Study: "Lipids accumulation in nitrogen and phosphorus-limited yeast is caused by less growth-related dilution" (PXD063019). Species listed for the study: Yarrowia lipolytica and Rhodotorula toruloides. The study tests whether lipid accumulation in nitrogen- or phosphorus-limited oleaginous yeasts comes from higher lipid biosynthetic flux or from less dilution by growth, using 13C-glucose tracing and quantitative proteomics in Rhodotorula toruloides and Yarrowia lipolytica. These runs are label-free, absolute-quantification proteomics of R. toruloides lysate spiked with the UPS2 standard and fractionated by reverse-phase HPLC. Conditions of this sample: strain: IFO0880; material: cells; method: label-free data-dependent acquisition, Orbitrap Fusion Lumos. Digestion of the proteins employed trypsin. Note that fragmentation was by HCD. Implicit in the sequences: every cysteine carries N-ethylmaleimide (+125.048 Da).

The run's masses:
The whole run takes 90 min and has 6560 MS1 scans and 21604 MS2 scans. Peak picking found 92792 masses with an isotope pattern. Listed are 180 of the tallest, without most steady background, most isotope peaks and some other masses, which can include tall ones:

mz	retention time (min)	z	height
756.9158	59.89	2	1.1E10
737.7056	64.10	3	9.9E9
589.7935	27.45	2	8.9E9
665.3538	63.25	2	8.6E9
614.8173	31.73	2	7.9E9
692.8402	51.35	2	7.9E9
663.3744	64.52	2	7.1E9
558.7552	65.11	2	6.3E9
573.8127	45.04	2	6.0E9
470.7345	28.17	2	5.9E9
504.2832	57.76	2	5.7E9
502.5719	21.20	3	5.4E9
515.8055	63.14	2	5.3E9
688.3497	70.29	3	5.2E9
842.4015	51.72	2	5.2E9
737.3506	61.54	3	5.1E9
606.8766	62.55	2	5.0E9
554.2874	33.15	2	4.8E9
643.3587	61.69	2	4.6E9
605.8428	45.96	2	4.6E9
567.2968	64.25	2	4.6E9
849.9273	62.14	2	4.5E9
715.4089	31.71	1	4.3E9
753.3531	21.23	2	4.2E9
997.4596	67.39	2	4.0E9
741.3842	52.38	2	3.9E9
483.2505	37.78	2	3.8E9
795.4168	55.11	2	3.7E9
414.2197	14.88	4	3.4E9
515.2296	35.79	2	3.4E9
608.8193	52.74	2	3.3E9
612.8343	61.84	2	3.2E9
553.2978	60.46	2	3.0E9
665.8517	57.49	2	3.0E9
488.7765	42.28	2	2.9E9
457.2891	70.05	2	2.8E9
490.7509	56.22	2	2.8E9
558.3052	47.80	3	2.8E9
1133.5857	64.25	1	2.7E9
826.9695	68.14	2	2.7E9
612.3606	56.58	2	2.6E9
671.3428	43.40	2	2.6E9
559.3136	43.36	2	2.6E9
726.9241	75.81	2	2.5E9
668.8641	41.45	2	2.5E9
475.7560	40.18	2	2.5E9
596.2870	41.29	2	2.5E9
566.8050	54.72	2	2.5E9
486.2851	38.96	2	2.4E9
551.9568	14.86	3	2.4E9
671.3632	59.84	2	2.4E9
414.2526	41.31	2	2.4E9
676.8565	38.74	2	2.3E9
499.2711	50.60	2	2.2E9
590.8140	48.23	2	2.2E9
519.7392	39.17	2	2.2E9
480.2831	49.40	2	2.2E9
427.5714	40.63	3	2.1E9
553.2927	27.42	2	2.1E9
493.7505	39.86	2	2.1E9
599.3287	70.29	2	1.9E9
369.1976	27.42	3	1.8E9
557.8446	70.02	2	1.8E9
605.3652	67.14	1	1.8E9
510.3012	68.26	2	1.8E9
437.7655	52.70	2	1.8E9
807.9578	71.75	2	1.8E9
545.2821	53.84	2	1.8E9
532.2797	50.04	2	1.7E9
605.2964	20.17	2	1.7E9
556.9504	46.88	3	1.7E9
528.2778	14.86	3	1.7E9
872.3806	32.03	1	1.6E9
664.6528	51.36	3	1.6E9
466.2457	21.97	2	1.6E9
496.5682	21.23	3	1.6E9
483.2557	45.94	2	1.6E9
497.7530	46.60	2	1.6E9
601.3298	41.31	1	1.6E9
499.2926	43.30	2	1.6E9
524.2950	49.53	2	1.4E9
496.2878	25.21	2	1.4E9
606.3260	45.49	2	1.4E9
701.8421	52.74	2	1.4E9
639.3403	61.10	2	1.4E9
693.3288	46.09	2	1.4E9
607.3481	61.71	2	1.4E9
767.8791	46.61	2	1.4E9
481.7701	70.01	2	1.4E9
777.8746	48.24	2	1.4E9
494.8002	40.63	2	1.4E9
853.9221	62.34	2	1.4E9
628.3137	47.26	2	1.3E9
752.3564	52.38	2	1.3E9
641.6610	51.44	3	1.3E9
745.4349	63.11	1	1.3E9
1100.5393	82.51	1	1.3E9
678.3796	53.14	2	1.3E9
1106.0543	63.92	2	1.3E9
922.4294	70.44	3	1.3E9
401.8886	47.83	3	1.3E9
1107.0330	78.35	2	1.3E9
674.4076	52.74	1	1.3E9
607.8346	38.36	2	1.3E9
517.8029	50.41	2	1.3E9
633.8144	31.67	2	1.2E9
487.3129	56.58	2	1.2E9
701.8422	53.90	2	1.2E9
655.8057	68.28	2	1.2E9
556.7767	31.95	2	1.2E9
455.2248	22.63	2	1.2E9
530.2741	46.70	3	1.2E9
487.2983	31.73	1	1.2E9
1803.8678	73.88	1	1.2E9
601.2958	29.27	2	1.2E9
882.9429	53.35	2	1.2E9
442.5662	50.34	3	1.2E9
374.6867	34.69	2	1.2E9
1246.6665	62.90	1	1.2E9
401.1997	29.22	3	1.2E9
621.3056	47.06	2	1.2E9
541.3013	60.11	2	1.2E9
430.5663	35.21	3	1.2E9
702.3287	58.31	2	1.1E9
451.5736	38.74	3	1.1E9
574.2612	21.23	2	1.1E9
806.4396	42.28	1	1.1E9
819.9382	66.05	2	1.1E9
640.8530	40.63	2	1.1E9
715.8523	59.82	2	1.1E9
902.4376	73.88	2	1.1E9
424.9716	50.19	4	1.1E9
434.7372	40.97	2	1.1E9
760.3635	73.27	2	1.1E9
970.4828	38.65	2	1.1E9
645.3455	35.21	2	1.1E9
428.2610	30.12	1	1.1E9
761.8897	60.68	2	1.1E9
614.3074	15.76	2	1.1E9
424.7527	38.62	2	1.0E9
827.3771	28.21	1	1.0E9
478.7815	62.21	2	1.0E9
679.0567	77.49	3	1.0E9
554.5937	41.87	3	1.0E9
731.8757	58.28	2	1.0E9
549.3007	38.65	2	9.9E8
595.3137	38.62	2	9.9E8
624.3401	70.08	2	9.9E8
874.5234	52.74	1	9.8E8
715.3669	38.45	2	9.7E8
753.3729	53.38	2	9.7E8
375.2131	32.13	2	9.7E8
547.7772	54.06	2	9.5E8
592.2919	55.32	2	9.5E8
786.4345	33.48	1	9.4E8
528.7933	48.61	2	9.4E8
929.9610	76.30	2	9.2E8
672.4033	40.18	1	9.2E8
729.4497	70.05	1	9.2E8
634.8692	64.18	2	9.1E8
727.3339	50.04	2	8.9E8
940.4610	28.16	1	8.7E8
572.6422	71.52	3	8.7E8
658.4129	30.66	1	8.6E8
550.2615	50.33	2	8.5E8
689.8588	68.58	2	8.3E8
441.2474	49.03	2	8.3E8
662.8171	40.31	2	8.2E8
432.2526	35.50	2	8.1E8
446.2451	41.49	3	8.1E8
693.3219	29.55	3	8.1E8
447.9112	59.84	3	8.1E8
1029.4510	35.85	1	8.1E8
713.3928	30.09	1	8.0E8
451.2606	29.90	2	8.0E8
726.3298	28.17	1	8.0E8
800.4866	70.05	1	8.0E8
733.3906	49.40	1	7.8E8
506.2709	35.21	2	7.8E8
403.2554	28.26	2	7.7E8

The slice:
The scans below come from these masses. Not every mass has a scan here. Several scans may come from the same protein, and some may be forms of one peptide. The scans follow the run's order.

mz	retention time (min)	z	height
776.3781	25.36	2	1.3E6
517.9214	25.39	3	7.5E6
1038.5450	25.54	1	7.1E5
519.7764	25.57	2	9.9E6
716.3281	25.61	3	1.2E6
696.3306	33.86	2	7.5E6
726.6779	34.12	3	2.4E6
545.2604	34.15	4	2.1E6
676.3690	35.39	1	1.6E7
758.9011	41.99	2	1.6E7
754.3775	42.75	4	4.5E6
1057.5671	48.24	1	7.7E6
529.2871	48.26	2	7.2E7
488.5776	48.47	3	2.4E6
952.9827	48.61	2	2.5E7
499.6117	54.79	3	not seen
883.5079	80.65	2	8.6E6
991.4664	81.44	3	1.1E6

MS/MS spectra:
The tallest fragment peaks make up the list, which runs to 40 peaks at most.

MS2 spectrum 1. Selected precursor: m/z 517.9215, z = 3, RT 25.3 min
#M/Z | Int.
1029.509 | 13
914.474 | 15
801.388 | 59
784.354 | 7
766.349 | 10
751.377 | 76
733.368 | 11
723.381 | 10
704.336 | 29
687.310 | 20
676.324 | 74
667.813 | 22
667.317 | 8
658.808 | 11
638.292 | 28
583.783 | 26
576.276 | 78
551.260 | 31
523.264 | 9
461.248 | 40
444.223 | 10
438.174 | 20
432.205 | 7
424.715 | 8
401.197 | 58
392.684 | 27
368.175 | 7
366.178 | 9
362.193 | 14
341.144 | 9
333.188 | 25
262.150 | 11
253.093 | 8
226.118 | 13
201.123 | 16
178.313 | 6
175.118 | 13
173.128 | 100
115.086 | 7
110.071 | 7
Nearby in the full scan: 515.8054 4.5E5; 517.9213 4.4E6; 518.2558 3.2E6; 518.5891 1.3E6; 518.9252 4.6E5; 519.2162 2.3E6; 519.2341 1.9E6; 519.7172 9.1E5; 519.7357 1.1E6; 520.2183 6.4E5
Annotated peaks: immonium H 110.07, a2 173.13, y1 175.12, b2 201.12, internal PQ 226.12, internal HD 253.09, y2 262.15, y3 333.19, internal PQD 341.14, internal HDL 366.18, y7-NH3²⁺ 392.68, y7²⁺ 401.20, b8²⁺ 424.72, internal GQHD 438.17, y4-NH3 444.22, y4 461.25, b5 523.26, y5 576.28, y10²⁺ 583.78, b6 638.29, y12-H2O²⁺ 667.32, y12-NH3²⁺ 667.81, y12²⁺ 676.32, y6-NH3 687.31, y6 704.34, a7 723.38, b7-H2O 733.37, b7 751.38, y7-NH3 784.35, y7 801.39, y8 914.47, y9 1029.51
Suggested sequence: SLGQHDLPQDQASR
Certainty: confident

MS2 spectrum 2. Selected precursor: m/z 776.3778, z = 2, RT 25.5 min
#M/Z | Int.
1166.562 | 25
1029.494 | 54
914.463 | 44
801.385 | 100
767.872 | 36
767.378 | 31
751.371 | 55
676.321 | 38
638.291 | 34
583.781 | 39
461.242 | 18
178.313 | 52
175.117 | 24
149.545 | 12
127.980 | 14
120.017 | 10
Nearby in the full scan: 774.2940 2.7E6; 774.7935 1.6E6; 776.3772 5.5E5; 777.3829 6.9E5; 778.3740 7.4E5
The same neutral mass as scan 1, in a different charge state and at about the same time. Recurring here: that scan's b7, y1, y4, y7, y8, y9, y10²⁺ and y12²⁺.
Annotated peaks: y1 175.12, y4 461.24, y10²⁺ 583.78, b6 638.29, y12²⁺ 676.32, b7 751.37, precursor-H2O²⁺ 767.38, precursor-NH3²⁺ 767.87, y7 801.39, y8 914.46, y9 1029.49, y10 1166.56
Suggested sequence: SLGQHDLPQDQASR
Certainty: confident

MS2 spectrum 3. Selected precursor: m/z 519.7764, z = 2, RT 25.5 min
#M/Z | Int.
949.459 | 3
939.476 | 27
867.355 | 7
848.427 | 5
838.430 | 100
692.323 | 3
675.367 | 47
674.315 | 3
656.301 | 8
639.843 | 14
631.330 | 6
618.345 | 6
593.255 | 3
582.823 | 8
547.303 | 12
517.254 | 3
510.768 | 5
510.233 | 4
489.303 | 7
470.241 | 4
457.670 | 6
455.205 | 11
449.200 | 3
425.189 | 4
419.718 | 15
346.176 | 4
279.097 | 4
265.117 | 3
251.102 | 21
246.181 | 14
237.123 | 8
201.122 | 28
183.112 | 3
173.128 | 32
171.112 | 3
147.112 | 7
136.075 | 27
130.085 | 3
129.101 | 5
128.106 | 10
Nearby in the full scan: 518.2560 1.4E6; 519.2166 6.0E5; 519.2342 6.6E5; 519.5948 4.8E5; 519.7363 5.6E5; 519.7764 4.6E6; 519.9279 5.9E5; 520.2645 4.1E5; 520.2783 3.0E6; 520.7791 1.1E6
Annotated peaks: y1-H2O 129.10, y1-NH3 130.09, immonium Y 136.08, y1 147.11, internal AV 171.11, a2 173.13, b2-H2O 183.11, b2 201.12, internal TY-CO 237.12, y2 246.18, internal TY 265.12, b3-H2O 346.18, y8²⁺ 419.72, y9²⁺ 470.24, y5 489.30, precursor-H2O²⁺ 510.77, y6 618.35, y7 675.37, y8 838.43, y9 939.48
Suggested sequence: VTYGETAAVK
Certainty: confident

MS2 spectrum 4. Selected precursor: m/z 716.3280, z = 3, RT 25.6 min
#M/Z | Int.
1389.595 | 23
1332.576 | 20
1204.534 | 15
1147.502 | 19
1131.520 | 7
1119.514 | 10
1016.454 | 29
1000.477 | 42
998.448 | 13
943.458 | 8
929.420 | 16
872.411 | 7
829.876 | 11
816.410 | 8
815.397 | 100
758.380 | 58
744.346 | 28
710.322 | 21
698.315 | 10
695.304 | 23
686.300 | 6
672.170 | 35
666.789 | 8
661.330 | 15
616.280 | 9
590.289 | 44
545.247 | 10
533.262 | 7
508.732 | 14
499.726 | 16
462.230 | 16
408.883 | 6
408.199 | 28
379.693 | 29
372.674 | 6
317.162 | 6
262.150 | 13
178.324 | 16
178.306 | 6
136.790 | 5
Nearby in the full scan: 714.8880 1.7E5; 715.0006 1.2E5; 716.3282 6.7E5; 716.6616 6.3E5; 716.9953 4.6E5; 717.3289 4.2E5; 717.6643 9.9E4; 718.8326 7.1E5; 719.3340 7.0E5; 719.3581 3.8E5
Annotated peaks: y2 262.15, b6²⁺ 372.67, y8²⁺ 379.69, b7²⁺ 408.20, y4 462.23, b10-H2O²⁺ 499.73, b10²⁺ 508.73, y5 533.26, b4 545.25, y6 590.29, b5 616.28, y7 661.33, b13²⁺ 666.79, b14-H2O²⁺ 686.30, b14²⁺ 695.30, precursor-H2O³⁺ 710.32, b6 744.35, y8 758.38, b7 815.40, b8 872.41, b9 929.42, y10 943.46, b10-H2O 998.45, y11 1000.48, b10 1016.45, y12 1131.52, b11 1147.50, b12 1204.53, b13 1332.58, b14 1389.60
Suggested sequence: REMQAQAGGSMGQGPAGAAESR
Certainty: confident

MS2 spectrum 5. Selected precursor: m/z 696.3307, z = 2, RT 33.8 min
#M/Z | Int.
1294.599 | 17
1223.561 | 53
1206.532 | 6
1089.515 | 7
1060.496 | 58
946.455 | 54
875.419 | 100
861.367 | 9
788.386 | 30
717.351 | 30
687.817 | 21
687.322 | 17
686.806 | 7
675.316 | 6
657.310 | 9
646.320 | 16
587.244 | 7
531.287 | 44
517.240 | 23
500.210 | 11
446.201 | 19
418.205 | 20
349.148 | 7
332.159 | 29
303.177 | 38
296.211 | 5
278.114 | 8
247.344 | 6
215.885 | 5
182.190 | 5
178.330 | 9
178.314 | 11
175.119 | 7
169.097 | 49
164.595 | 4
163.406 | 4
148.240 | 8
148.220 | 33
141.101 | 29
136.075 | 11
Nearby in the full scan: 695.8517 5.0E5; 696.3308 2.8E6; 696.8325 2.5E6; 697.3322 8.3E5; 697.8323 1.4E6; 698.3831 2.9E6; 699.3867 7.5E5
Annotated peaks: immonium Y 136.08, a2 141.10, b2 169.10, y1 175.12, internal YN 278.11, y3 303.18, b3 332.16, internal AYN 349.15, y4 418.21, b4 446.20, b5-NH3 500.21, b5 517.24, y5 531.29, b6-NH3 587.24, y6 646.32, precursor-H2O²⁺ 687.32, precursor-NH3²⁺ 687.82, y7 717.35, y8 788.39, b9 861.37, y9 875.42, y10 946.46, y11 1060.50, y12-NH3 1206.53, y12 1223.56, y13 1294.60
Suggested sequence: PAYNASAADLDGAR
Certainty: confident

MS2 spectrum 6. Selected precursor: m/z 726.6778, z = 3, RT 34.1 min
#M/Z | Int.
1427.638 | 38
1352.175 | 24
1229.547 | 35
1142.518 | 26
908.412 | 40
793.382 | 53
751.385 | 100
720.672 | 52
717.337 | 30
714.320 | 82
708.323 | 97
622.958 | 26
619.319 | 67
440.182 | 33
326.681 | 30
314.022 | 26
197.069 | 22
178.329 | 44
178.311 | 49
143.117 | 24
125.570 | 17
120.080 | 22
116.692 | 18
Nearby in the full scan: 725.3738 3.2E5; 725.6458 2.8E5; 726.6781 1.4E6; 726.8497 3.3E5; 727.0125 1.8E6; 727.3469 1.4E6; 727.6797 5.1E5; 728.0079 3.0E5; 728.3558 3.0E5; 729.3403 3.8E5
Annotated peaks: immonium F 120.08, y14²⁺ 714.32, precursor-H2O³⁺ 720.67, b7 751.39, y8 793.38, y9 908.41, y11 1142.52, y12 1229.55, y14 1427.64
Suggested sequence: TTRPSHAPTSSFDFSNGGPSK
Certainty: probable

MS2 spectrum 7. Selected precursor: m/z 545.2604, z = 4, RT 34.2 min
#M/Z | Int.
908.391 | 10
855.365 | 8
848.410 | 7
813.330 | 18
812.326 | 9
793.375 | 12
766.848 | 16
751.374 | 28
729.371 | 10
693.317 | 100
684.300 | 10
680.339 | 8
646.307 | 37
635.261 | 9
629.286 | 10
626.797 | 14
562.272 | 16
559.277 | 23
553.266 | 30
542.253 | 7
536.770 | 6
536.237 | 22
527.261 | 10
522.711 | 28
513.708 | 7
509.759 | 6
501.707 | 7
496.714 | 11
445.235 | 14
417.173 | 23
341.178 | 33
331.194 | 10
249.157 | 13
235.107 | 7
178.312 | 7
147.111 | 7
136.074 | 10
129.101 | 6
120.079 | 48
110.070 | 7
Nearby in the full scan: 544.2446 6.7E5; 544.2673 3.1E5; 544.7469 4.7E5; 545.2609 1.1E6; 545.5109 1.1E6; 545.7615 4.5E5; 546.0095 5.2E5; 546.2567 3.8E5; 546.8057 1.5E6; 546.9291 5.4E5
Annotated peaks: immonium H 110.07, immonium F 120.08, y1-H2O 129.10, y1 147.11, internal SF 235.11, y3 331.19, y5 445.24, y6-NH3 542.25, b11-H2O²⁺ 553.27, y6 559.28, b11²⁺ 562.27, b12-H2O²⁺ 626.80, y7-NH3 629.29, internal PTSSFD 635.26, y7 646.31, b6 680.34, b13²⁺ 693.32, b7 751.37, b14²⁺ 766.85, y8 793.38
Suggested sequence: TTRPSHAPTSSFDFSNGGPSK
Certainty: probable

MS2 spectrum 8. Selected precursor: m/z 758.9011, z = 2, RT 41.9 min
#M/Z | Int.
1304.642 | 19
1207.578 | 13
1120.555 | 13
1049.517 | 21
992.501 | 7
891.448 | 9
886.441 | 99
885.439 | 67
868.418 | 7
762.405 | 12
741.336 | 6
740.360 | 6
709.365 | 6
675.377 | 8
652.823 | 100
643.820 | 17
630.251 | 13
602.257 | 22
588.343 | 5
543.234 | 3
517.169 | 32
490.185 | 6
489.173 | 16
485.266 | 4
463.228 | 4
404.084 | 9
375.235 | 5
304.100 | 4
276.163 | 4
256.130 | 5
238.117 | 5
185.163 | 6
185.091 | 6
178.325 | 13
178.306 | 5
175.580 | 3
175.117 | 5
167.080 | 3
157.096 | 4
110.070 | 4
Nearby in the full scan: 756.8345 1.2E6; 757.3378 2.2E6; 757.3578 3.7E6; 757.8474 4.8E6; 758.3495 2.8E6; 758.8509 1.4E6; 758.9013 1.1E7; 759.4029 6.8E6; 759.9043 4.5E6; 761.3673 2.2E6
Annotated peaks: internal PS-CO 157.10, internal PS-H2O 167.08, y1 175.12, internal PS 185.09, a2 185.16, internal PSA-H2O 238.12, internal PSA 256.13, y3 375.24, y6 588.34, y14-H2O²⁺ 643.82, y14²⁺ 652.82, y7 675.38, y15²⁺ 709.37, y8 762.41, y9 891.45, y10 992.50, y11 1049.52, y12 1120.56, y13 1207.58, y14 1304.64
Suggested sequence: VLPSAGTESSAAALSR
Certainty: confident

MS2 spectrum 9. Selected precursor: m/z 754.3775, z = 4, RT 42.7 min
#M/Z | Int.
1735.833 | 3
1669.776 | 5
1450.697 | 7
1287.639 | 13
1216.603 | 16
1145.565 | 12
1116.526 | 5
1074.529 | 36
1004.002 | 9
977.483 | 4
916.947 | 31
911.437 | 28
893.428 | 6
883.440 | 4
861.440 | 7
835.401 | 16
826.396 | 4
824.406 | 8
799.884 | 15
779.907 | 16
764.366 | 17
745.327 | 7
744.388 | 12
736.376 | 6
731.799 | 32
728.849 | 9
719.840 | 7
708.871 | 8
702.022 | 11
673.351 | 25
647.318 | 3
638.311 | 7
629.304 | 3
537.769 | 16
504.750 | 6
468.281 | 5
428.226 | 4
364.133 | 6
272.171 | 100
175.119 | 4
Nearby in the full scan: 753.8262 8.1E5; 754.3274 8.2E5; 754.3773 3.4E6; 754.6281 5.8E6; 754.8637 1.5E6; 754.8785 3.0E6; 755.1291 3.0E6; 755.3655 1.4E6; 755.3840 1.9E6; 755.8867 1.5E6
Annotated peaks: y1 175.12, y2 272.17, b4 428.23, b10²⁺ 504.75, b13-H2O²⁺ 638.31, b13²⁺ 647.32, y13²⁺ 673.35, y21³⁺ 702.02, y14²⁺ 708.87, b14-H2O²⁺ 719.84, b14²⁺ 728.85, y15²⁺ 744.39, b15²⁺ 764.37, y16²⁺ 779.91, b16²⁺ 799.88, b8 824.41, b17-H2O²⁺ 826.40, b17²⁺ 835.40, y17²⁺ 861.44, a9 883.44, b9-H2O 893.43, b9 911.44, y20²⁺ 1004.00
Suggested sequence: SPSRPPAMSPPSTYAAAPPGTGQRPPADPR
Certainty: probable

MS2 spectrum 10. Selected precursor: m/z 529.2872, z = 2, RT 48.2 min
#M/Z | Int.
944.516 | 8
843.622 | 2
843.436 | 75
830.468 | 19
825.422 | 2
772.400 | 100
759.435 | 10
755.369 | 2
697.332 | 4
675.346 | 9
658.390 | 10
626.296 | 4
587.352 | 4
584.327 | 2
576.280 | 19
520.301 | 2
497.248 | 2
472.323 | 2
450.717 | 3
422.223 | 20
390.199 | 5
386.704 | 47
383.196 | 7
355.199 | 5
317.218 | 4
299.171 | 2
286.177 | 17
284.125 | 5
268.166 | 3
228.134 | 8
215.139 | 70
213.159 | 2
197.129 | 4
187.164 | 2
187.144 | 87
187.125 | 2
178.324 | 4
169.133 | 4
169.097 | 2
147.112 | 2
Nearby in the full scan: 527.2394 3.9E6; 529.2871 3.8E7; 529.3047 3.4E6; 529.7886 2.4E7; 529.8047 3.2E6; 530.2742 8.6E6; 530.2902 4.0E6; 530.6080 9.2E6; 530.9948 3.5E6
Annotated peaks: y1 147.11, internal AP 169.10, a2 187.14, b2-H2O 197.13, b2 215.14, b3-H2O 268.17, b3 286.18, y6²⁺ 386.70, y3 390.20, y7²⁺ 422.22, internal PVWN 497.25, y4 576.28, internal PVWNE 626.30, y5 675.35, y6-NH3 755.37, y6 772.40, y7-H2O 825.42, y7 843.44
Suggested sequence: TLAPVWNEK
Certainty: confident

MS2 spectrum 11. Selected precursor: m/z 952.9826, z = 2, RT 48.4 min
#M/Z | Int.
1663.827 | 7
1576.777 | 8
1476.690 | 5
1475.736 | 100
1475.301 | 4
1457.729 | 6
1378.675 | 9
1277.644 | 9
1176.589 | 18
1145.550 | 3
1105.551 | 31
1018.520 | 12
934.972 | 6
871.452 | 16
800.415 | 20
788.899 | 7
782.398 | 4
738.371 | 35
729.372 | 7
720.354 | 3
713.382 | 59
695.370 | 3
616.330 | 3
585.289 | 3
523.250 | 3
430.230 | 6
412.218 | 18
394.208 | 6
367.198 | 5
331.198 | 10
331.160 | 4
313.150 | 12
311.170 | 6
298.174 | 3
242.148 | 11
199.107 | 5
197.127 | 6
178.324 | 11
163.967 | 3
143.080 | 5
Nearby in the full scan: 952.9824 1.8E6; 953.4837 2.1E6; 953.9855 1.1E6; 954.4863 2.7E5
Annotated peaks: b2 143.08, internal TP 199.11, b3 242.15, b4-H2O 311.17, y3 331.20, b5-H2O 412.22, b5 430.23, y6 616.33, y7-H2O 695.37, y7 713.38, b8 729.37, y15²⁺ 738.37, b9-H2O 782.40, y16²⁺ 788.90, b9 800.42, y9 871.45, y10 1018.52, b12 1105.55, y12 1176.59, y13 1277.64, y14 1378.68, y15-H2O 1457.73, y15 1475.74, y16 1576.78, y17 1663.83
Suggested sequence: AAVSTPTTASFASPPTSPSK
Certainty: confident

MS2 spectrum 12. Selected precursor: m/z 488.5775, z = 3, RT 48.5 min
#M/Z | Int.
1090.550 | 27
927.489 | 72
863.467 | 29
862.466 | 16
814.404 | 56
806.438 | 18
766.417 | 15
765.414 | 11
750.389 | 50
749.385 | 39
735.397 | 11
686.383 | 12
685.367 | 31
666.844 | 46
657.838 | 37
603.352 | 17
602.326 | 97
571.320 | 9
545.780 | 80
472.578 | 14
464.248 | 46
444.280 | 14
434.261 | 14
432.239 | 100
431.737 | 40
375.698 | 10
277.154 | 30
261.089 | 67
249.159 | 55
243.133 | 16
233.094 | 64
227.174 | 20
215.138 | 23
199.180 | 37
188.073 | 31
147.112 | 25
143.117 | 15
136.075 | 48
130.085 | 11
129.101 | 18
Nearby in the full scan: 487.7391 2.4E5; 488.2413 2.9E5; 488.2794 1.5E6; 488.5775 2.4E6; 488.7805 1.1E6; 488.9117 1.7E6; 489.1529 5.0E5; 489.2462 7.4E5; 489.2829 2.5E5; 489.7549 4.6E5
Annotated peaks: y1-H2O 129.10, y1-NH3 130.09, immonium Y 136.08, y1 147.11, internal EL-CO 215.14, a2 233.09, internal EL 243.13, internal LY-CO 249.16, b2 261.09, internal LY 277.15, y4 434.26, y8²⁺ 464.25, y9²⁺ 545.78, y5 571.32, y10²⁺ 602.33, y11-H2O²⁺ 657.84, y11²⁺ 666.84, y6 685.37, y7 814.40, y8 927.49, y9 1090.55
Suggested sequence: MELYLENHSSLK
Certainty: confident

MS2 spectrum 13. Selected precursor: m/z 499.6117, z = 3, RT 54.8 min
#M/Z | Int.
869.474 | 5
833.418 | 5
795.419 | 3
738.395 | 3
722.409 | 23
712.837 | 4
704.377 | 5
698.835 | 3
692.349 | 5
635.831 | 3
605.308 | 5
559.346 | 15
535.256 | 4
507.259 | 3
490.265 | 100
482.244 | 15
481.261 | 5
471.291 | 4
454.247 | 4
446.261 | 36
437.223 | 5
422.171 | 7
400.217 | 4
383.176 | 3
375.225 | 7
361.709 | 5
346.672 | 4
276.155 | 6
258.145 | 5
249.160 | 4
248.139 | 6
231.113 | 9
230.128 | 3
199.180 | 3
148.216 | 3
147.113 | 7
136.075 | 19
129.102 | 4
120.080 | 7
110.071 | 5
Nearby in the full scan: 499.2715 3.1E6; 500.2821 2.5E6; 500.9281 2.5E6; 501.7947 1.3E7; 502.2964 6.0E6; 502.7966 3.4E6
Annotated peaks: immonium H 110.07, immonium Y 136.08, a2 199.18, y5²⁺ 346.67, y11²⁺ 635.83, y5 692.35
Suggested sequence: LISAHLGIPEQYR
Certainty: possible

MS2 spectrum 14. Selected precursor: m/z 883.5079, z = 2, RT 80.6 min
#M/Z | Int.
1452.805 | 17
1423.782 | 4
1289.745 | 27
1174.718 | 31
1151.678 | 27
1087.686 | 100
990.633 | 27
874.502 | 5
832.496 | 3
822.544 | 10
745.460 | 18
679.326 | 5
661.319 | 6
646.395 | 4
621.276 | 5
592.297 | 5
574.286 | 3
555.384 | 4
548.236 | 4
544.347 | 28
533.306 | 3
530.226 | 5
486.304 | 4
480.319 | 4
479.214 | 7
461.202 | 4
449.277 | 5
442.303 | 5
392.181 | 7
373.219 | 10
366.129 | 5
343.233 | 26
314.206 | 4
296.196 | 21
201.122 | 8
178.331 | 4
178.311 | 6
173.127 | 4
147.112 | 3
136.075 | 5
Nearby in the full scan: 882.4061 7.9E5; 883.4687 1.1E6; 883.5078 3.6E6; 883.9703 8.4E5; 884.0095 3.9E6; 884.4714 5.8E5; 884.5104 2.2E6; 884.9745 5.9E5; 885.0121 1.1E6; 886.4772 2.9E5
Annotated peaks: immonium Y 136.08, y1 147.11, a2 173.13, b2 201.12, b3-H2O 296.20, b3 314.21, y3 343.23, internal YDS 366.13, internal IYD 392.18, y4 442.30, internal SIYD 479.21, internal PAVLV 480.32, internal PPAPAV 533.31, y11²⁺ 544.35, y5 555.38, b5-H2O 574.29, b5 592.30, b6-H2O 661.32, b6 679.33, y8 822.54, precursor-H2O²⁺ 874.50, y10 990.63, y11 1087.69, y12 1174.72, y13 1289.75, b14 1423.78, y14 1452.81
Suggested sequence: LSIYDSPPAPAVLVPVK
Certainty: confident

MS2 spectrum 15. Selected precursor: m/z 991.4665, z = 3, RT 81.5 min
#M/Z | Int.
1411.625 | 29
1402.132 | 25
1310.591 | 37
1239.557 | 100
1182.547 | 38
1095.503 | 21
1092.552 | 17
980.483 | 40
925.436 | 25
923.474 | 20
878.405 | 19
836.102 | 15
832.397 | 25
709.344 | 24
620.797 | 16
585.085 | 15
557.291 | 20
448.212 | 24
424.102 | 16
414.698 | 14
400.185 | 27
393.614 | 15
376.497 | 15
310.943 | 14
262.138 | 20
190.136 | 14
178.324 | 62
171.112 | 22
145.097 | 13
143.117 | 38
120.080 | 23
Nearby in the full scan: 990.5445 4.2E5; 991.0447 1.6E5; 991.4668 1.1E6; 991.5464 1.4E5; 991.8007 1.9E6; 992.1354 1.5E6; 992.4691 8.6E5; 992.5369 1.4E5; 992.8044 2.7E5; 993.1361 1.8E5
Annotated peaks: immonium F 120.08, a2 143.12, b2 171.11, y2 262.14, b4 400.19, y3 448.21, y5 709.34, y7 923.47, b8 925.44, y8 980.48, y9 1095.50, y10 1182.55, y11 1239.56, y12 1310.59, y13 1411.63
Suggested sequence: AVNDIQFHPYGTFATAGSDGTINFWDK
Certainty: confident

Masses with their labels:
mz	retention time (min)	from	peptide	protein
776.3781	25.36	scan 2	SLGQHDLPQDQASR	Proteophosphoglycan ppg4 (A0A0K3CHD8)
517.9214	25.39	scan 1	SLGQHDLPQDQASR	Proteophosphoglycan ppg4 (A0A0K3CHD8)
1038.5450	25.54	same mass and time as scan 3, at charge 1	VTYGETAAVK	BY PROTMAP: gi|647397055|emb|CDR39823.1| RHTO0S04e10198g1_1 [Rhodosporidium toruloides] (A0A0K3C7T5)
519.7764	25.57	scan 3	VTYGETAAVK	BY PROTMAP: gi|647397055|emb|CDR39823.1| RHTO0S04e10198g1_1 [Rhodosporidium toruloides] (A0A0K3C7T5)
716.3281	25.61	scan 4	REMQAQAGGSMGQGPAGAAESR	Proteophosphoglycan ppg4 (A0A0K3CHD8)
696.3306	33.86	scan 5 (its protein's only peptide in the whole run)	PAYNASAADLDGAR	UTP--glucose-1-phosphate uridylyltransferase (A0A511KF79) (rests on one peptide)
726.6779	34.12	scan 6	TTRPSHAPTSSFDFSNGGPSK	Proteophosphoglycan ppg4 (A0A0K3CHD8)
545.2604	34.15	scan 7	TTRPSHAPTSSFDFSNGGPSK	Proteophosphoglycan ppg4 (A0A0K3CHD8)
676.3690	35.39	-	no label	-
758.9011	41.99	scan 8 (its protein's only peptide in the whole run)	VLPSAGTESSAAALSR	RHTO0S07e08174g1_1 (A0A061B854) (rests on one peptide)
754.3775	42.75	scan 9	SPSRPPAMSPPSTYAAAPPGTGQRPPADPR	Uncharacterized protein (A0A0K3C995)
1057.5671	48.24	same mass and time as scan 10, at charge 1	TLAPVWNEK	BY PROTMAP: gi|647397055|emb|CDR39823.1| RHTO0S04e10198g1_1 [Rhodosporidium toruloides] (A0A0K3C7T5)
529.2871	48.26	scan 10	TLAPVWNEK	BY PROTMAP: gi|647397055|emb|CDR39823.1| RHTO0S04e10198g1_1 [Rhodosporidium toruloides] (A0A0K3C7T5)
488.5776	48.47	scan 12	MELYLENHSSLK	Uncharacterized protein (A0A0K3C995)
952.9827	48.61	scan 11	AAVSTPTTASFASPPTSPSK	BY PROTMAP: gi|647397055|emb|CDR39823.1| RHTO0S04e10198g1_1 [Rhodosporidium toruloides] (A0A0K3C7T5)
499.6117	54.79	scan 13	LISAHLGIPEQYR (only a guess)	MICOS complex subunit (A0A0K3CTC8), if the peptide is right
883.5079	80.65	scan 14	LSIYDSPPAPAVLVPVK	MICOS complex subunit (A0A0K3CTC8)
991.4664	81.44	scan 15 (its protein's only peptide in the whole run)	AVNDIQFHPYGTFATAGSDGTINFWDK	PolyA+ RNA export (A0A2T0AI38) (rests on one peptide)

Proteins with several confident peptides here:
- Scans 1, 2, 4, 6 and 7: 3 peptides of Proteophosphoglycan ppg4 (FGENESH: predicted gene_9.341, A0A0K3CHD8). These scans cover residues 20-41 and 1014-1048 of its 1261 residues.
- Scans 3, 10 and 11: 3 peptides of BY PROTMAP: gi|647397055|emb|CDR39823.1| RHTO0S04e10198g1_1 [Rhodosporidium toruloides] (FGENESH: predicted gene_1.416, A0A0K3C7T5). These scans cover residues 930-949, 1154-1162 and 1424-1433 of its 1553 residues.
- Scans 9 and 12: 2 peptides of Uncharacterized protein (FGENESH: predicted gene_2.483, A0A0K3C995). These scans cover residues 555-566 and 863-892 of its 1086 residues.